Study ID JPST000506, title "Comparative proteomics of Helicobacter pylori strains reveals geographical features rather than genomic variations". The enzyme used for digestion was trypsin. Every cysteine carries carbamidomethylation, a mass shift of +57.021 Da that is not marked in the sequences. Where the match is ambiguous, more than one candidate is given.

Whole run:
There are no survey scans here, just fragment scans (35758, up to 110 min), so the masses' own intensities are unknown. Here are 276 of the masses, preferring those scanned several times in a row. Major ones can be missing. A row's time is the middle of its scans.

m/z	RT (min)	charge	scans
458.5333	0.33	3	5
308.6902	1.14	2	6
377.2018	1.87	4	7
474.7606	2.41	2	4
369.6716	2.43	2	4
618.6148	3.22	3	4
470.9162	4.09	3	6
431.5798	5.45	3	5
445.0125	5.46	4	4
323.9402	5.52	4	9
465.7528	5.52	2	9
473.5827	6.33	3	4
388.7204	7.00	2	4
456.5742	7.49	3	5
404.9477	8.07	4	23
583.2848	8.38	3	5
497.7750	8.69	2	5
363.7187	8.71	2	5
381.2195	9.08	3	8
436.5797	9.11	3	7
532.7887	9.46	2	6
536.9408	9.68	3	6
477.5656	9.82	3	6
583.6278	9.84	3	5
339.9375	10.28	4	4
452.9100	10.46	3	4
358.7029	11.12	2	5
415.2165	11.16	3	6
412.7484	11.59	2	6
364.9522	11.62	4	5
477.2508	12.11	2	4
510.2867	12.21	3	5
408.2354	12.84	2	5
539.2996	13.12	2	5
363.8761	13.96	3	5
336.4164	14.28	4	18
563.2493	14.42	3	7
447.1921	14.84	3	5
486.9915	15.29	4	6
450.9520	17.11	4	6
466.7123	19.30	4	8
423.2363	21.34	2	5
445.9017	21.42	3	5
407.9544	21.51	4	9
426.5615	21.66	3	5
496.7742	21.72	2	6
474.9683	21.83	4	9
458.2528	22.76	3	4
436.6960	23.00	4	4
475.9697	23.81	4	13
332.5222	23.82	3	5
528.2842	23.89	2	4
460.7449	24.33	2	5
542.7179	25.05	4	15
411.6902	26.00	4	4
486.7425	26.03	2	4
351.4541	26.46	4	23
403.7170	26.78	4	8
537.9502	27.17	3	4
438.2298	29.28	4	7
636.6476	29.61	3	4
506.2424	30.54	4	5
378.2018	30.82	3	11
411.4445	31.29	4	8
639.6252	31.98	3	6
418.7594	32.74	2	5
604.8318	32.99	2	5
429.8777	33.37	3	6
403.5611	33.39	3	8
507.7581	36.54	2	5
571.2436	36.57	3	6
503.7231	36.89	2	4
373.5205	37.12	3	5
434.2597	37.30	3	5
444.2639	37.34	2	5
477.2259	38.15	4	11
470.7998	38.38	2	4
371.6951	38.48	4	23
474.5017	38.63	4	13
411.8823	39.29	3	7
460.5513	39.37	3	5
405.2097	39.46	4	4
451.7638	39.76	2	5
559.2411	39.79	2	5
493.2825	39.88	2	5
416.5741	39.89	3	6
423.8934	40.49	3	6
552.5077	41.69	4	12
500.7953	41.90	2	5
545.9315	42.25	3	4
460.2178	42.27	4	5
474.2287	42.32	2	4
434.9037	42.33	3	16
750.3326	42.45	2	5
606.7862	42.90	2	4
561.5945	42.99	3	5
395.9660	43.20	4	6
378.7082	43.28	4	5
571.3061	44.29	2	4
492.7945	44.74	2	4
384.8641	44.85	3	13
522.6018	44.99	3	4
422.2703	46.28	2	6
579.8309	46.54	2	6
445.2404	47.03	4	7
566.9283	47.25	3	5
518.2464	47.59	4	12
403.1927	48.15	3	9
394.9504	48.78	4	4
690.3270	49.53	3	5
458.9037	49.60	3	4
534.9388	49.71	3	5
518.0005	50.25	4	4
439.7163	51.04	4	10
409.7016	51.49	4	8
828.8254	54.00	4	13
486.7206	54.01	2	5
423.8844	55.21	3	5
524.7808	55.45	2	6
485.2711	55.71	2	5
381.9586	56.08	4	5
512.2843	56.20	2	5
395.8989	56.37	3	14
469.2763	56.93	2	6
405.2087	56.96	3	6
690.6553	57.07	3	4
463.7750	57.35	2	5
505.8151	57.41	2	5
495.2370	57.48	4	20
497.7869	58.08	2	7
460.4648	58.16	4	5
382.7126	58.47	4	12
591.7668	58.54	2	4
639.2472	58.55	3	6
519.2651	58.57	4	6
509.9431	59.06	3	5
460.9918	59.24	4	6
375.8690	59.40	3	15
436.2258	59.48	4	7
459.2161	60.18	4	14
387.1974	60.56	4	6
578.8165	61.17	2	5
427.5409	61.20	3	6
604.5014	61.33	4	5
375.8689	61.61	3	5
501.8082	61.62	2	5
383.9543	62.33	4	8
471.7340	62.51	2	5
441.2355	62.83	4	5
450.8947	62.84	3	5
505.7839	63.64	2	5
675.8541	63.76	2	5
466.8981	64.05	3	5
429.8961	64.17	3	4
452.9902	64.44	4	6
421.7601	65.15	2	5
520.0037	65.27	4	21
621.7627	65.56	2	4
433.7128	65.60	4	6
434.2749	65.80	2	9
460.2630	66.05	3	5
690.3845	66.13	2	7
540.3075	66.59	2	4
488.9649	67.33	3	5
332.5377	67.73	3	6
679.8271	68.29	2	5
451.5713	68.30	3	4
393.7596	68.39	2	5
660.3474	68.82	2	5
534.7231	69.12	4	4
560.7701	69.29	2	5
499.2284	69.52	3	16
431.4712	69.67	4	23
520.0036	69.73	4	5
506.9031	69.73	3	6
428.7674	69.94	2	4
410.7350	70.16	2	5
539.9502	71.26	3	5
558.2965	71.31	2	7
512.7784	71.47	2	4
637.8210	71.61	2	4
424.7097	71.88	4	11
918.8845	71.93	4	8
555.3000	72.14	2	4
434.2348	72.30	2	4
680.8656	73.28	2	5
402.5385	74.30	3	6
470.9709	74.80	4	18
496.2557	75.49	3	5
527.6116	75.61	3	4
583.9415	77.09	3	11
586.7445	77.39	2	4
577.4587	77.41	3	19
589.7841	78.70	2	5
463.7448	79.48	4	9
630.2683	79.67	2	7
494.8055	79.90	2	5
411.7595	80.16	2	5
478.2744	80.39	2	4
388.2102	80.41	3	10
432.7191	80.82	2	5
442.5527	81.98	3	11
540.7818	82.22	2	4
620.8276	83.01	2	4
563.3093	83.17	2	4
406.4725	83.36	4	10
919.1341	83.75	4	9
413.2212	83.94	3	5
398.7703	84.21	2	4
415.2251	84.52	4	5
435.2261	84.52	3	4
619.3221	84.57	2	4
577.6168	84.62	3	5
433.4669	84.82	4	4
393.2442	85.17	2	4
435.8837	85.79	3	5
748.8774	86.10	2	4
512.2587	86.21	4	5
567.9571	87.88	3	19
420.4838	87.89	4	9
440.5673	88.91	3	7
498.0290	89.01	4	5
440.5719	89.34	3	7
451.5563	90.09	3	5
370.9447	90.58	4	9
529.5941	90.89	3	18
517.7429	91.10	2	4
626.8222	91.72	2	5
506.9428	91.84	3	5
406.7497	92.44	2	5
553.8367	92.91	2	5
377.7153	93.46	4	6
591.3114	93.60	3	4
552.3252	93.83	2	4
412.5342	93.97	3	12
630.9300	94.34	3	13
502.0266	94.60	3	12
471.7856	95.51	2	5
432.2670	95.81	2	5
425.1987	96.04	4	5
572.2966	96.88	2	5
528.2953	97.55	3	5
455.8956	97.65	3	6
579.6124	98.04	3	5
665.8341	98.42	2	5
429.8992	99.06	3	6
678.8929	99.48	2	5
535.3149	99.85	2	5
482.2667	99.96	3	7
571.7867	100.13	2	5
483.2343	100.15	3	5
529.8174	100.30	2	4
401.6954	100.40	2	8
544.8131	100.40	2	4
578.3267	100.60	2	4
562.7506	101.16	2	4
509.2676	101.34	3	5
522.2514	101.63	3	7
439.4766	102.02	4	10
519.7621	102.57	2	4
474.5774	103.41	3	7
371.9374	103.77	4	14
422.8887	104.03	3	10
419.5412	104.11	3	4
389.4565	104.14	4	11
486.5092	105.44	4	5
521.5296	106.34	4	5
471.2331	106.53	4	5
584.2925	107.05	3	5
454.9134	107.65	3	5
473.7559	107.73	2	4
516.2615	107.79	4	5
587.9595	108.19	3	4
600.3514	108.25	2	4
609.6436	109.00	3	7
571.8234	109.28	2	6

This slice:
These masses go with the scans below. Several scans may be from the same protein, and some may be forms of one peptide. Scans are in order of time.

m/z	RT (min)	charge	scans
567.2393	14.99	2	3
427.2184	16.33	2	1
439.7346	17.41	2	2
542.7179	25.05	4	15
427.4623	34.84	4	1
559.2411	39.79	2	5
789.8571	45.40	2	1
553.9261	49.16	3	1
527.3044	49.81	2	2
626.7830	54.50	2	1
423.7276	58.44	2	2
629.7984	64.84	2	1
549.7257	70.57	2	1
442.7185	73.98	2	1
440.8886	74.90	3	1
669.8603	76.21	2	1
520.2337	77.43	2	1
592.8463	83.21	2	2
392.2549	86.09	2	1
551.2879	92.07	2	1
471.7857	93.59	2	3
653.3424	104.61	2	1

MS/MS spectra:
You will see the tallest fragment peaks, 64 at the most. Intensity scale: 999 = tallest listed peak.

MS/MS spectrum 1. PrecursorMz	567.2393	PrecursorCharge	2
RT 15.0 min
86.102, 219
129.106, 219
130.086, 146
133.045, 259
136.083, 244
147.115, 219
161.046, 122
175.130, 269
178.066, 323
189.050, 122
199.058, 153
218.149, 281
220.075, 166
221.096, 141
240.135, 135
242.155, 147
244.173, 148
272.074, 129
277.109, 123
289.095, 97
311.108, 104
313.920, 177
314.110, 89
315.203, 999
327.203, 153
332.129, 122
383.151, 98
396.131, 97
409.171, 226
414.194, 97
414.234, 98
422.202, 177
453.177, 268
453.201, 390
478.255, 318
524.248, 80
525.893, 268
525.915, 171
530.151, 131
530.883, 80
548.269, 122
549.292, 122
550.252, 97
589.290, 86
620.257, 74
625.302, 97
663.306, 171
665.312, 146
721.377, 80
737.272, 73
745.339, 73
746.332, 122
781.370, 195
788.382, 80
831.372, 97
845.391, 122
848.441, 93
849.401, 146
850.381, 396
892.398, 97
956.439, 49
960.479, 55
ID: CQGYM[Oxidation]YPAK
Posterior probability: 99%
From: Aliphatic amidase (amiE, O25067)
Fragment annotation:
- y1 +K, 147.115
- y2 +A, 218.149
- y3 +P, 315.203
- y5 +M[Oxidation]Y, 625.302
- y7 +GY, 845.391
- b2 +CQ, 289.095
- y1-NH3, 130.086
- b2-NH3, 272.074
- a1, 133.045

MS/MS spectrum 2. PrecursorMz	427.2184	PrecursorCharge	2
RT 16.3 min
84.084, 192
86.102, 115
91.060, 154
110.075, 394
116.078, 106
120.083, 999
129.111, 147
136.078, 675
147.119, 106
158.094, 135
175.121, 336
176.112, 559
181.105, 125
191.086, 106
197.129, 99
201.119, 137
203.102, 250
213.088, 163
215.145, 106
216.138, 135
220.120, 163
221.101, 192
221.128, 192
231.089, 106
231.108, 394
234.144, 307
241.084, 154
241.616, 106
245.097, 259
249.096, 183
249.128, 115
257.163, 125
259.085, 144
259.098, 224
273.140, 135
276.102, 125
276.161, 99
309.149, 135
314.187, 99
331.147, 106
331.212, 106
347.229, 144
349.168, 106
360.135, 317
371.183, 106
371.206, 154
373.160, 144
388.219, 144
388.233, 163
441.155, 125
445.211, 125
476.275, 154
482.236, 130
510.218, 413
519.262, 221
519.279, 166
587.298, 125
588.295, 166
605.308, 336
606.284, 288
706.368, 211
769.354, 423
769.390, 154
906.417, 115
ID: FTEEISK
Posterior probability: 95%
From: Chemotaxis protein CheV3 (cheV3, O25154)
Fragment annotation:
- y2 +SK, 234.144
- y3 +I, 347.229
- y4 +E, 476.275
- y5 +E, 605.308
- y6 +T, 706.368
- b2 +FT, 249.128
- y2-H2O, 216.138
- y5-H2O, 587.298
- y5-NH3, 588.295
- b2-H2O, 231.108
- a2, 221.128
- Imm-F, 120.083

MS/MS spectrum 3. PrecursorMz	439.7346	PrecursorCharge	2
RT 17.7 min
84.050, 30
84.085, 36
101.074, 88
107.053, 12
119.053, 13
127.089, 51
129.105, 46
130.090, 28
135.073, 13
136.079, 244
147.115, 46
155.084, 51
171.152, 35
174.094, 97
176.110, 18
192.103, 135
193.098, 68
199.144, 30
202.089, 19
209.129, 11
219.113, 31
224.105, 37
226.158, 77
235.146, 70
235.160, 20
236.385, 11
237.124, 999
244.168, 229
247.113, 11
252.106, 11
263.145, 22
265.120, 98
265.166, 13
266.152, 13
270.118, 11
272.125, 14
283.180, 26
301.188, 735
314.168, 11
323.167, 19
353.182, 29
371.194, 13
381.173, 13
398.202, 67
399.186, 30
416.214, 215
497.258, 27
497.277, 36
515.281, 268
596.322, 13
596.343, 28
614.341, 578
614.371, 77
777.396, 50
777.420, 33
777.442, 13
ID: TYVVDGPK
Posterior probability: 99%
From: Aliphatic amidase (amiE, O25067)
Fragment annotation:
- y1 +K, 147.115
- y2 +P, 244.168
- y3 +G, 301.188
- y4 +D, 416.214
- y5 +V, 515.281
- y6 +V, 614.341
- y7 +Y, 777.420
- b2 +TY, 265.120
- y2-H2O, 226.158
- y3-H2O, 283.180
- y4-H2O, 398.202
- y4-NH3, 399.186
- y5-H2O, 497.277
- y6-H2O, 596.343
- a2, 237.124
- int VV-CO, 171.152
- int VV, 199.144
- int VDG, 272.125
- int VVDG, 371.194
- Imm-Y, 136.079

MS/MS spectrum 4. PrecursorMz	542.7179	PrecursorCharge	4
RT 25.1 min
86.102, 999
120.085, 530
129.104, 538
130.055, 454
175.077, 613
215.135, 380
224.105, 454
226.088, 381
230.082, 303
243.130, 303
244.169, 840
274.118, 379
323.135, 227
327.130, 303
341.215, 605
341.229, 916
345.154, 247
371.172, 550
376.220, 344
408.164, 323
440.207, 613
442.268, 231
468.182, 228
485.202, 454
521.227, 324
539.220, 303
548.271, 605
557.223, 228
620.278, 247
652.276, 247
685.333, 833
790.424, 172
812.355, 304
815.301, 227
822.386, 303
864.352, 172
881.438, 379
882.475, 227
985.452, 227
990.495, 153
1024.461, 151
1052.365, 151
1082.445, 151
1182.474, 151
ID: unknown

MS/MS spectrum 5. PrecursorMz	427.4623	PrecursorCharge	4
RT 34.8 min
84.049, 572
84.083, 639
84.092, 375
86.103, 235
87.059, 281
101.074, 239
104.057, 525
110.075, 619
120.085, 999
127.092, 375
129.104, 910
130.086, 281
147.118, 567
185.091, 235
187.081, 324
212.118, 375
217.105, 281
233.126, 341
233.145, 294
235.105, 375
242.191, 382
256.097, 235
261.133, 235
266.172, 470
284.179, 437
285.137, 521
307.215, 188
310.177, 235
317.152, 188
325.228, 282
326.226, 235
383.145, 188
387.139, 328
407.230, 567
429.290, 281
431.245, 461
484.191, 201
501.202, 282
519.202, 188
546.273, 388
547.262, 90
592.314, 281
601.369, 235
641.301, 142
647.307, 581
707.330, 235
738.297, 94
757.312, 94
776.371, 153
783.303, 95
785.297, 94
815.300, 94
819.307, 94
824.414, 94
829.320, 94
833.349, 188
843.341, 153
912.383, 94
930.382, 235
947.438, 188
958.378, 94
ID: KITSQAMNGETDFHK
Posterior probability: 90%
From: Phosphoserine phosphatase (BIZ48_03130, A0A1Q9J9Z7)
Fragment annotation:
- y2 +HK, 284.179
- y3 +F, 431.245
- y4 +D, 546.273
- y6 +ET, 776.371
- y8 +NG, 947.438
- b2 +KI, 242.191
- y1-H2O, 129.104
- y1-NH3, 130.086
- b3-H2O, 325.228
- Imm-K-NH3, 84.083
- Imm-M, 104.057
- Imm-H, 110.075
- Imm-F, 120.085

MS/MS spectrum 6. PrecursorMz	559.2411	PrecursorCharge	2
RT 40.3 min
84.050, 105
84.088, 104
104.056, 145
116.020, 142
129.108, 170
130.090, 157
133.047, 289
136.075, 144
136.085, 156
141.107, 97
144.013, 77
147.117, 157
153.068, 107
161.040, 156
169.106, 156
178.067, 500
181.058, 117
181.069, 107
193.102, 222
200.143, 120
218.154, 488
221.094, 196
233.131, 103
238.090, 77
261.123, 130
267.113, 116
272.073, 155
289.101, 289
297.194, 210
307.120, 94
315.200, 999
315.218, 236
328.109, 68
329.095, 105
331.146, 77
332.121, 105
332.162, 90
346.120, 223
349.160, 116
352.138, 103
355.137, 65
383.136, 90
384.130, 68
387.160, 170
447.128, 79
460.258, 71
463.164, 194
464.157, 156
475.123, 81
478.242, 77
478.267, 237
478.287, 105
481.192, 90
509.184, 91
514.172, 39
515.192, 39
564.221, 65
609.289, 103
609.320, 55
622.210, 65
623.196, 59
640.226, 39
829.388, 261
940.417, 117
Compared with scan 1, the neutral mass is about 16.00 Da lighter. Shared peaks include scan 1's b2, y2 and y3. Shifted by that mass: that scan's y7 to 829.388.
ID: CQGYMYPAK
Posterior probability: 99%
From: Aliphatic amidase (amiE, O25067)
Fragment annotation:
- y2 +AK, 218.154
- y3 +P, 315.200
- y4 +Y, 478.267
- y5 +M, 609.320
- y7 +GY, 829.388
- b2 +CQ, 289.101
- b3 +G, 346.120
- b4 +Y, 509.184
- b5 +M, 640.226
- y3-H2O, 297.194
- y4-H2O, 460.258
- y8-NH3, 940.417
- b2-NH3, 272.073
- b3-H2O, 328.109
- b3-NH3, 329.095
- b5-H2O, 622.210
- b5-NH3, 623.196
- a4, 481.192
- int YPA, 332.162
- Imm-M, 104.056
- Imm-Y, 136.075

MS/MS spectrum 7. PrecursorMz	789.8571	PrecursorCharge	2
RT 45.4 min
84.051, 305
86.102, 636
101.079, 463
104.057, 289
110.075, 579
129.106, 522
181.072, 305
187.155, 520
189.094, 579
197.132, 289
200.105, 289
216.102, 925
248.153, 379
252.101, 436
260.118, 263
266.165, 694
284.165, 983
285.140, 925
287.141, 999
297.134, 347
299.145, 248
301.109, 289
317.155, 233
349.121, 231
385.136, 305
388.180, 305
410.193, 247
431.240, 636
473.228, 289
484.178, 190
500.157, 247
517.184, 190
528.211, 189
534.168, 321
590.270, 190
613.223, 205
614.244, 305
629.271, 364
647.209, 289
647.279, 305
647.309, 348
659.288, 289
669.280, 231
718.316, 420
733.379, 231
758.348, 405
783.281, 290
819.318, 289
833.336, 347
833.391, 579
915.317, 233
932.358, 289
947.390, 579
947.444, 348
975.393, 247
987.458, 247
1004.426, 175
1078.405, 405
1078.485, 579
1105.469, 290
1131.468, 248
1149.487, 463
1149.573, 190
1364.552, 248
ID: ITSQAMNGETDFHK
Posterior probability: 90%
From: Phosphoserine phosphatase (BIZ48_03130, A0A1Q9J9Z7)
Fragment annotation:
- y3 +FHK, 431.240
- y5 +TD, 647.309
- y7 +GE, 833.391
- y10 +AMN, 1149.487
- y6-H2O, 758.348
- b2-H2O, 197.132
- b3-H2O, 284.165
- b11-NH3, 1131.468

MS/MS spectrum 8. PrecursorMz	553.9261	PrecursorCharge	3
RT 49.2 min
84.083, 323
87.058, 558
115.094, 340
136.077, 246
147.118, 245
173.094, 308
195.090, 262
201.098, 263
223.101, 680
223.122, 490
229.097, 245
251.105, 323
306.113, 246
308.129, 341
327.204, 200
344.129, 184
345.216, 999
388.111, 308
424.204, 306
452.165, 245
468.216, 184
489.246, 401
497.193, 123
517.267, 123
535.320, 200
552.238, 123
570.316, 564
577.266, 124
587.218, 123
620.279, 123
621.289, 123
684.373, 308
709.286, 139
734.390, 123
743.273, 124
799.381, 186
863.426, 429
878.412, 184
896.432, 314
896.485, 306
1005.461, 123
ID: SYGLNNDPDNPQPTK
Posterior probability: 99%
From: DUF3971 domain-containing protein (F7218_05790, A0A7K1P0Y6)
Fragment annotation:
- y3 +PTK, 345.216
- y5 +PQ, 570.316
- y6 +N, 684.373
- y7 +D, 799.381
- y8 +P, 896.432
- y11(2+) +NND, 620.279
- b2 +SY, 251.105
- b3 +G, 308.129
- y3-H2O, 327.204
- int PDNPQ, 552.238
- Imm-Y, 136.077

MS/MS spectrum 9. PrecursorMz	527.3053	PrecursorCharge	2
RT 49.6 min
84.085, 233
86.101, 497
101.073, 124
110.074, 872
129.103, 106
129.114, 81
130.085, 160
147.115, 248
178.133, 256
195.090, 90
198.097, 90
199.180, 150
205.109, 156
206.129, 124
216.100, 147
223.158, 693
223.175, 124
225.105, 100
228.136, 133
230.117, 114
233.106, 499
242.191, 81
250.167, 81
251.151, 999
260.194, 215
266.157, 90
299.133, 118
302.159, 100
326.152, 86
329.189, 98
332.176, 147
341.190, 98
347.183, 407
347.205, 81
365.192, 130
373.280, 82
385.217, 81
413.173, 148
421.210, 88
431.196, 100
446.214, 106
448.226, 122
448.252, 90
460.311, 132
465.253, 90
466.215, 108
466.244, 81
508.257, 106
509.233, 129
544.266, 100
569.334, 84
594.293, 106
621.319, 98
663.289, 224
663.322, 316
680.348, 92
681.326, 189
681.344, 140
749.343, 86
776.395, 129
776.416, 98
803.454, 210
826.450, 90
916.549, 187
ID: HLEVSDLIK
Posterior probability: 98%
From: a variant or close relative of DUF3971 domain-containing protein (F7218_05790, A0A7K1P0Y6)
Fragment annotation:
- y1 +K, 147.115
- y2 +I, 260.194
- y3 +L, 373.280
- y7, 803.454
- y8 +L, 916.549
- b2 +HL, 251.151
- b6, 681.326
- y1-H2O, 129.103
- y1-NH3, 130.085
- y6-NH3(2+), 329.189
- b6-H2O, 663.322
- b7-H2O, 776.395
- a2, 223.158

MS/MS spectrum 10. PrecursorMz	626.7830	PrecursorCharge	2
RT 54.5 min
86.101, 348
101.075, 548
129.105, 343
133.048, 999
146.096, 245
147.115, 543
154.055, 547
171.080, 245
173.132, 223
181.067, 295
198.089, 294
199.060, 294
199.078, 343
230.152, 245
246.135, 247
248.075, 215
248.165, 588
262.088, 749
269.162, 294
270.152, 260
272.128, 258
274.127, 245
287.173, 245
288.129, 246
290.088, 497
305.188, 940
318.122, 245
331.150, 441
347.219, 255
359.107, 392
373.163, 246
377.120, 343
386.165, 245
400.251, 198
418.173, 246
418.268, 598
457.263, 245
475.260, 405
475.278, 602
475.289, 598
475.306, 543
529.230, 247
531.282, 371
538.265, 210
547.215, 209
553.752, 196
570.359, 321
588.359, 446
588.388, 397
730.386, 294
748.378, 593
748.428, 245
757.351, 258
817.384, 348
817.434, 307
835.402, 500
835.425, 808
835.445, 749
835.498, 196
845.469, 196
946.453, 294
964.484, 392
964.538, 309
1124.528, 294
ID: GACESCLGLGTK
Posterior probability: 99%
From: UvrABC system protein A (uvrA, A0A1Q9JA49)
Fragment annotation:
- y1 +K, 147.115
- y2 +T, 248.165
- y3 +G, 305.188
- y4 +L, 418.268
- y5 +G, 475.289
- y6 +L, 588.388
- y8 +SC, 835.425
- y9 +E, 964.484
- y10 +C, 1124.528
- y1-H2O, 129.105
- y2-H2O, 230.152
- y3-H2O, 287.173
- y4-H2O, 400.251
- y6-H2O, 570.359
- y7-H2O, 730.386
- y8-H2O, 817.434
- y9-H2O, 946.453
- y10-H2O(2+), 553.752

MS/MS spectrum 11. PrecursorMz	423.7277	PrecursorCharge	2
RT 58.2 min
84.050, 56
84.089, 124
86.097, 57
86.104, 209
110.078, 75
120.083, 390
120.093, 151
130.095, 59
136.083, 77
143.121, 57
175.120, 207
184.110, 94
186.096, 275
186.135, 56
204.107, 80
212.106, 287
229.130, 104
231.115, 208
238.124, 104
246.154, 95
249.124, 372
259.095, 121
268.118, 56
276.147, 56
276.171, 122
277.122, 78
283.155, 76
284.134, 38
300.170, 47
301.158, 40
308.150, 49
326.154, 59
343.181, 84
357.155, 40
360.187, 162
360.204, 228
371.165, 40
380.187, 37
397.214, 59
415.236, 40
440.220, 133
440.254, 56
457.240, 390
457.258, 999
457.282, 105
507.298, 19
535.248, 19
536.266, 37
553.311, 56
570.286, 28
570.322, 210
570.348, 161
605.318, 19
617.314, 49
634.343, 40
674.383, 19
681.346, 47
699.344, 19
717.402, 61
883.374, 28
ID: EFLPNAR
Posterior probability: 99%
From: Biotin synthase (bioB, O25956)
Fragment annotation:
- y1 +R, 175.120
- y2 +A, 246.154
- y3 +N, 360.204
- y4 +P, 457.258
- y4(2+), 229.130
- y5 +L, 570.348
- y6 +F, 717.402
- b2 +EF, 277.122
- y3-NH3, 343.181
- y4-NH3, 440.220
- y5-NH3, 553.311
- a2, 249.124
- Imm-L/I, 86.097
- Imm-F, 120.083

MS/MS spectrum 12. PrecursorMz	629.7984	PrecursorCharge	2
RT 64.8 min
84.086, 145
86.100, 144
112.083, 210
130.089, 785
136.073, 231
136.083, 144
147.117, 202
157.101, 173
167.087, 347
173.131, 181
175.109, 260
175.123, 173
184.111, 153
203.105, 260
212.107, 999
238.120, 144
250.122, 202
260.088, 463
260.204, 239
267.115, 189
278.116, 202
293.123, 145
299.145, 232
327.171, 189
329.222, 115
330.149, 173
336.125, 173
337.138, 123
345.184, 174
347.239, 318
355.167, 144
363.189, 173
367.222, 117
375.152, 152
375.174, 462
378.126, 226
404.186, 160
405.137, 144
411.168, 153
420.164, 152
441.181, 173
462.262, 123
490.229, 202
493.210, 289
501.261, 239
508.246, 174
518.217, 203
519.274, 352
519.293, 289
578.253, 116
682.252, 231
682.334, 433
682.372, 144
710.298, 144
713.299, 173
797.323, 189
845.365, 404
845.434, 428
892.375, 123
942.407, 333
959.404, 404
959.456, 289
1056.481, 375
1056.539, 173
ID: TTPNYYGDSIK
Posterior probability: 99%
From: DUF3971 domain-containing protein (F7218_05790, A0A7K1P0Y6)
Fragment annotation:
- y4, 462.262
- y5 +G, 519.274
- y6 +Y, 682.334
- y8 +NY, 959.456
- y9 +P, 1056.481
- b2 +TT, 203.105
- y3-H2O, 329.222
- y5-H2O, 501.261
- y8-NH3, 942.407
- a2, 175.109
- Imm-Y, 136.073

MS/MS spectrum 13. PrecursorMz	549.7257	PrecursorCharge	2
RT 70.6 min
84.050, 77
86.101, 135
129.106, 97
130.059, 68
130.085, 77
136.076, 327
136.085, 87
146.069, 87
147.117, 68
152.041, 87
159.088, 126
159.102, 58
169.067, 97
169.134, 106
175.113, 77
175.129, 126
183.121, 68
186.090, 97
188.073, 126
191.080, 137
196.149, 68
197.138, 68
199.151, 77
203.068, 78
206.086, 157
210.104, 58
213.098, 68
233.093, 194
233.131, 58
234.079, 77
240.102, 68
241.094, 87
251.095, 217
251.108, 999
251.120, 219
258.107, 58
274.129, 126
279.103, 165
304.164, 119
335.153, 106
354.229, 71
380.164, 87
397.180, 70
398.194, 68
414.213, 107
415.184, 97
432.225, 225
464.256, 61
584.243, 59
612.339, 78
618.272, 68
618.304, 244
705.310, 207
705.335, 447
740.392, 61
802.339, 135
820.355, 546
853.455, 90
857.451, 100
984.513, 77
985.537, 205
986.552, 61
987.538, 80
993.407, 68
ID: DYDSWQER
Posterior probability: 99%
From: Class II aldolase/adducin N-terminal domain-containing protein (C2842_00600, A0AAN1K363)
Fragment annotation:
- y2 +ER, 304.164
- y3 +Q, 432.225
- y4 +W, 618.304
- y5 +S, 705.335
- y6 +D, 820.355
- b2 +DY, 279.103
- y3-H2O, 414.213
- a2, 251.108
- Imm-Y, 136.076

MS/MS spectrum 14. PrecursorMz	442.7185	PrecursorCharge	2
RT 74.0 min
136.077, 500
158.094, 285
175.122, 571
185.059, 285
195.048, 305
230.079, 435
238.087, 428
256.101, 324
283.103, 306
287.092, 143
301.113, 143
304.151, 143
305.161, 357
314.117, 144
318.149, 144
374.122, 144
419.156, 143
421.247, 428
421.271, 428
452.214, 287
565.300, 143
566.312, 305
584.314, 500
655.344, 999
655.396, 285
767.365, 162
ID: DNAYVFR
Posterior probability: 90%
From: DUF3971 domain-containing protein (F7218_05790, A0A7K1P0Y6)
Fragment annotation:
- y1 +R, 175.122
- y4 +YVF, 584.314
- y5 +A, 655.344
- b2 +DN, 230.079
- b3 +A, 301.113
- y1-NH3, 158.094
- y2-NH3, 305.161
- b3-H2O, 283.103
- Imm-Y, 136.077

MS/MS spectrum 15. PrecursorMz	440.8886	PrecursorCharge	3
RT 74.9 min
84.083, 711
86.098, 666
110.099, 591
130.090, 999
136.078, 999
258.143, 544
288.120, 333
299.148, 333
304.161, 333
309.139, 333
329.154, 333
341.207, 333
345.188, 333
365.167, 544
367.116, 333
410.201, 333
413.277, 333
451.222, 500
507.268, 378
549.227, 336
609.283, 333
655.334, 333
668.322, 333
ID: no peptide assigned

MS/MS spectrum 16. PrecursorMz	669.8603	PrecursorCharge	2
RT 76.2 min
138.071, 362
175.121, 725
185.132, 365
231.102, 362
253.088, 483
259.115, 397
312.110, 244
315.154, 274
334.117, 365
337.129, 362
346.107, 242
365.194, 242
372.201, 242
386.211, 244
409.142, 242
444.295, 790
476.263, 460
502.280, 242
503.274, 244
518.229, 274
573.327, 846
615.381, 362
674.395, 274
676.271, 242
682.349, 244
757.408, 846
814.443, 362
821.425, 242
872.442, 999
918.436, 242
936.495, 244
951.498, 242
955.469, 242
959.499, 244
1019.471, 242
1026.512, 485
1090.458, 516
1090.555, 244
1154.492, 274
ID: unassigned

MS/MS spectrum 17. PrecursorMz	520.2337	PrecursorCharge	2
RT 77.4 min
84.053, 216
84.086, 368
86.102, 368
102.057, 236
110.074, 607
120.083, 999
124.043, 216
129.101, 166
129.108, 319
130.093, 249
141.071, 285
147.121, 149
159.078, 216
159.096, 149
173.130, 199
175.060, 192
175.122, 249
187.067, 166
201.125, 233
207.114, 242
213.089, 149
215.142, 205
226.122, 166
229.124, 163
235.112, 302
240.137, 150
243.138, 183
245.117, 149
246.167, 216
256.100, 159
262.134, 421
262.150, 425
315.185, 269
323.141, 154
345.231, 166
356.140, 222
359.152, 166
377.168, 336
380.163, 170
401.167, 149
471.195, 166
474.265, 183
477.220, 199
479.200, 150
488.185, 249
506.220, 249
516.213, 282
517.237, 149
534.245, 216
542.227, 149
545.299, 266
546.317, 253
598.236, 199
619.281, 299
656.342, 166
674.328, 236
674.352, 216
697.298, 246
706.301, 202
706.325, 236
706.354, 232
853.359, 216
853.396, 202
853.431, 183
ID: GEFSLEDDK
Posterior probability: 95%
From: DUF3971 domain-containing protein (F7218_05790, A0A7K1P0Y6)
Fragment annotation:
- y3 +DDK, 377.168
- y6 +SLE, 706.325
- y7 +F, 853.396
- b5, 534.245
- y1-H2O, 129.101
- y2-NH3, 245.117
- y3-H2O, 359.152
- a2, 159.078
- Imm-F, 120.083
Apparently also in the isolation window: M[Oxidation]AHNAGVSVEAELGR, charge 3, m/z 519.59; its peaks: b3 356.140, y4 474.265, b6 598.236, y6 674.352

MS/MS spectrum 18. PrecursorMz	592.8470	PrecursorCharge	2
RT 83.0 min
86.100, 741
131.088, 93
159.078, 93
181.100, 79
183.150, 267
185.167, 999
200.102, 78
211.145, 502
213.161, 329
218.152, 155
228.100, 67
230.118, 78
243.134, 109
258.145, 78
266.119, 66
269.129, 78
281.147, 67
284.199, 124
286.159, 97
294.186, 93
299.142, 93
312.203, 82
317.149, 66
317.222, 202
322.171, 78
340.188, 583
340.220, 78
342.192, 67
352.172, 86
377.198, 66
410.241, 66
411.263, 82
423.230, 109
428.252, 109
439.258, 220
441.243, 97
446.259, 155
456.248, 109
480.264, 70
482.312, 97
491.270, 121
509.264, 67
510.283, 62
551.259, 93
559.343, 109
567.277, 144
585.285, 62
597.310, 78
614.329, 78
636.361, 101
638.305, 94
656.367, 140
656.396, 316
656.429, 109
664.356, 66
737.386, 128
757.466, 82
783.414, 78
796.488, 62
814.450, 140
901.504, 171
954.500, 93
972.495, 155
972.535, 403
ID: VIASGTPLEVAK
Posterior probability: 99%
From: UvrABC system protein A (uvrA, A0A1Q9JA49)
Fragment annotation:
- y2 +AK, 218.152
- y3 +V, 317.222
- y4 +E, 446.259
- y5 +L, 559.343
- y6 +P, 656.396
- y9 +SGT, 901.504
- y10 +A, 972.535
- b2 +VI, 213.161
- b3 +A, 284.199
- b5 +SG, 428.252
- b5-H2O, 410.241
- a2, 185.167
- int ASGT, 317.149
- int PLE, 340.188
- int PLEV, 439.258

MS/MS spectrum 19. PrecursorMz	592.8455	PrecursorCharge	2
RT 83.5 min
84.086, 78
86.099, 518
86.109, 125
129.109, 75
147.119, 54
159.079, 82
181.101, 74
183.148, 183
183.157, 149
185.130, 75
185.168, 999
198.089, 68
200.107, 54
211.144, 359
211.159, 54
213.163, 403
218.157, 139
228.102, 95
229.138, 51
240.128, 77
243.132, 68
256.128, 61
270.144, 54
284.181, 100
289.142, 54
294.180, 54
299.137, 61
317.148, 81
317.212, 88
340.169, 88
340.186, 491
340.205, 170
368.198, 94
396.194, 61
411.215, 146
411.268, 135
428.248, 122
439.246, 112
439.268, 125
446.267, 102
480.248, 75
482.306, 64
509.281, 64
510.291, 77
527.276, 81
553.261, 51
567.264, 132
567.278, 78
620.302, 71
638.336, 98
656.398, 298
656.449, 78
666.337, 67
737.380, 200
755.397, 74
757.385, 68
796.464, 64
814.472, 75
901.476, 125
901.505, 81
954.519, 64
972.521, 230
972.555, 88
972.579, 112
The same precursor as scan 18. Shared peaks include scan 18's b2, b5, y4, y6, y9 and y10.
ID: VIASGTPLEVAK
Posterior probability: 99%
From: UvrABC system protein A (uvrA, A0A1Q9JA49)
Fragment annotation:
- y4, 446.267
- y6 +PL, 656.398
- y8 +GT, 814.472
- y9 +S, 901.505
- y10 +A, 972.521
- b2 +VI, 213.163
- b5 +ASG, 428.248
- y8-H2O, 796.464
- y10-H2O, 954.519
- a2, 185.168
- int ASGT, 317.148
- int PLE, 340.186
- Imm-L/I, 86.099

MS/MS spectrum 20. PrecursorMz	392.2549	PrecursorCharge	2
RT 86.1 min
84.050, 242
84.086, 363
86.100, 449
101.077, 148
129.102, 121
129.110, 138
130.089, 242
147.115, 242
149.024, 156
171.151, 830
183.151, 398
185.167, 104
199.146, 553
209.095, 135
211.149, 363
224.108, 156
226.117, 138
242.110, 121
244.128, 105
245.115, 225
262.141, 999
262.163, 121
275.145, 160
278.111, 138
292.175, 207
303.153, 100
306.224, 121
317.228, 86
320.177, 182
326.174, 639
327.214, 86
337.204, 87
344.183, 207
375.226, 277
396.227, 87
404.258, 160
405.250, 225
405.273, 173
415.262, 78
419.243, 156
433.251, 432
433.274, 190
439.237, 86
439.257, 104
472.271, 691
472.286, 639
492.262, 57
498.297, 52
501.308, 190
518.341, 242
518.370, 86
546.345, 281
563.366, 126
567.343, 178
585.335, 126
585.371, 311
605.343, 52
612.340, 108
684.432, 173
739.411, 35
ID: VVLPLDK
Posterior probability: 99%
From: DUF3971 domain-containing protein (F7218_05790, A0A7K1P0Y6)
Fragment annotation:
- y1 +K, 147.115
- y2 +D, 262.141
- y3 +L, 375.226
- y4 +P, 472.271
- y5 +L, 585.371
- y6 +V, 684.432
- b2 +VV, 199.146
- y1-H2O, 129.102
- y1-NH3, 130.089
- y2-H2O, 244.128
- y2-NH3, 245.115
- y5-H2O, 567.343
- a2, 171.151
- int PLD, 326.174
- int LPLD, 439.257

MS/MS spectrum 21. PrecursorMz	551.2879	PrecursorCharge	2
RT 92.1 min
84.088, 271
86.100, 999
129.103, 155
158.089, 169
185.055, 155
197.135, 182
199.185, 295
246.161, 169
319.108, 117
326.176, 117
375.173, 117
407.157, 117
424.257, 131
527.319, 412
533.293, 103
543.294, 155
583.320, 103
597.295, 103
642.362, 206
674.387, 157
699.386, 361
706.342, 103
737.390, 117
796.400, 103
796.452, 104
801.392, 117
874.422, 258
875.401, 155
ID: no reliable match

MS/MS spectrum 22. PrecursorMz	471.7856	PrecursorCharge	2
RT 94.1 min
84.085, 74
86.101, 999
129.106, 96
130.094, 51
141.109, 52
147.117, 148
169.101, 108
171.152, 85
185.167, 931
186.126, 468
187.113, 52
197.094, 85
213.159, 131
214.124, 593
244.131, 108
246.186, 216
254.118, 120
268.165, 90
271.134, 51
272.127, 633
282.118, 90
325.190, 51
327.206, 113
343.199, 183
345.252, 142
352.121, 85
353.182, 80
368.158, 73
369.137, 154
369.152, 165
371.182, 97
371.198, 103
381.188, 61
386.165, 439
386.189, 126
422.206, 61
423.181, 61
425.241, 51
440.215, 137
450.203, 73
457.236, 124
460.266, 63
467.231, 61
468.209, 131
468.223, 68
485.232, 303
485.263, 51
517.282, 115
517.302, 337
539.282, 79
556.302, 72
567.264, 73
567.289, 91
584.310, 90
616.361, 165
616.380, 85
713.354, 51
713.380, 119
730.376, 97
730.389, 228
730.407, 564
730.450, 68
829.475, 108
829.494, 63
ID: IVNVGDVVK
Posterior probability: 99%
From: Acyl carrier protein (acpP, A0A2T6ST15)
Fragment annotation:
- y2 +VK, 246.186
- y3 +V, 345.252
- y5 +GD, 517.302
- y6 +V, 616.361
- y7 +N, 730.407
- y8 +V, 829.475
- b2 +IV, 213.159
- b3 +N, 327.206
- y7-NH3, 713.380
- a2, 185.167
- int VGD, 272.127
- int NVGD, 386.165

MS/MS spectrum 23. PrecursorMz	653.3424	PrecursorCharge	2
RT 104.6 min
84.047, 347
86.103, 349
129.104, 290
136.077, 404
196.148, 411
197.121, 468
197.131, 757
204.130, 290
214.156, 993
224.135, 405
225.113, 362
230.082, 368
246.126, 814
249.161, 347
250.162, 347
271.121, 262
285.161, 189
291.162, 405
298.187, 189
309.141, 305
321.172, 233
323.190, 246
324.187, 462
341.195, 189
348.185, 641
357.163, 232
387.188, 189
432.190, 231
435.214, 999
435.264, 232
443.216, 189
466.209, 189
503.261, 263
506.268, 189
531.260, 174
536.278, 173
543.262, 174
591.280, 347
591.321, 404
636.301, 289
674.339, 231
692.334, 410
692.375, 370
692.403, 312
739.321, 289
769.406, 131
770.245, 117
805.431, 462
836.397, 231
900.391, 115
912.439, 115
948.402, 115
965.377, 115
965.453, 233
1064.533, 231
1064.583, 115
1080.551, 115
ID: QLVCITGVSGSGK
Posterior probability: 99%
From: UvrABC system protein A (uvrA, A0A1Q9JA49)
Fragment annotation:
- y2 +GK, 204.130
- y3 +S, 291.162
- y4 +G, 348.185
- y5 +S, 435.214
- y7 +GV, 591.321
- y8 +T, 692.334
- y9 +I, 805.431
- y10 +C, 965.453
- y11 +V, 1064.533
- y8-H2O, 674.339
- b2-H2O, 224.135
- b3-NH3, 324.187
- a2, 214.156

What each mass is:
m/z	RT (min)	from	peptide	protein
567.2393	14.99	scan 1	CQGYM[Oxidation]YPAK	amiE
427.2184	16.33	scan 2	FTEEISK	cheV3
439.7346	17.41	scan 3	TYVVDGPK	amiE
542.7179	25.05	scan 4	not assigned	-
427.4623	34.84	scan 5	KITSQAMNGETDFHK	Phosphoserine phosphatase (A0A1Q9J9Z7)
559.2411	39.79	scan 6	CQGYMYPAK	amiE
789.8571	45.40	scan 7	ITSQAMNGETDFHK	Phosphoserine phosphatase (A0A1Q9J9Z7)
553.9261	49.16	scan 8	SYGLNNDPDNPQPTK	DUF3971 domain-containing protein (A0A7K1P0Y6)
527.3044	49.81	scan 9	HLEVSDLIK	a variant or close relative of DUF3971 domain-containing protein (A0A7K1P0Y6)
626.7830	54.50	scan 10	GACESCLGLGTK	uvrA
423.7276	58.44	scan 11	EFLPNAR	bioB
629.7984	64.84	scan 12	TTPNYYGDSIK	DUF3971 domain-containing protein (A0A7K1P0Y6)
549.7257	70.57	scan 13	DYDSWQER	Class II aldolase/adducin N-terminal domain-containing protein (A0AAN1K363)
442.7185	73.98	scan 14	DNAYVFR	DUF3971 domain-containing protein (A0A7K1P0Y6)
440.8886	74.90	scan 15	not assigned	-
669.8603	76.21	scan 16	not assigned	-
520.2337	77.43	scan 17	GEFSLEDDK	DUF3971 domain-containing protein (A0A7K1P0Y6)
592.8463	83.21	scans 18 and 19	VIASGTPLEVAK	uvrA
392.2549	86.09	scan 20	VVLPLDK	DUF3971 domain-containing protein (A0A7K1P0Y6)
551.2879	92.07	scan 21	not assigned	-
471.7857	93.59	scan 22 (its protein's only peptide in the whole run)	IVNVGDVVK	acpP (rests on one peptide)
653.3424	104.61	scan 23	QLVCITGVSGSGK	uvrA

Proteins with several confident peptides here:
- Scans 1, 3 and 6: 2 peptides of Aliphatic amidase (amiE, O25067). These scans cover residues 149-156 and 188-196 of its 339 residues.
- Scans 5 and 7: 2 peptides of Phosphoserine phosphatase (BIZ48_03130, A0A1Q9J9Z7). These scans cover residues 34-48 of its 207 residues.
- Scans 8, 9, 12, 14, 17 and 20: 6 peptides of DUF3971 domain-containing protein (F7218_05790, A0A7K1P0Y6) or of its close relatives.
- Scans 10, 18, 19 and 23: 3 peptides of UvrABC system protein A (uvrA, A0A1Q9JA49). These scans cover residues 276-287, 625-637 and 906-917 of its 935 residues.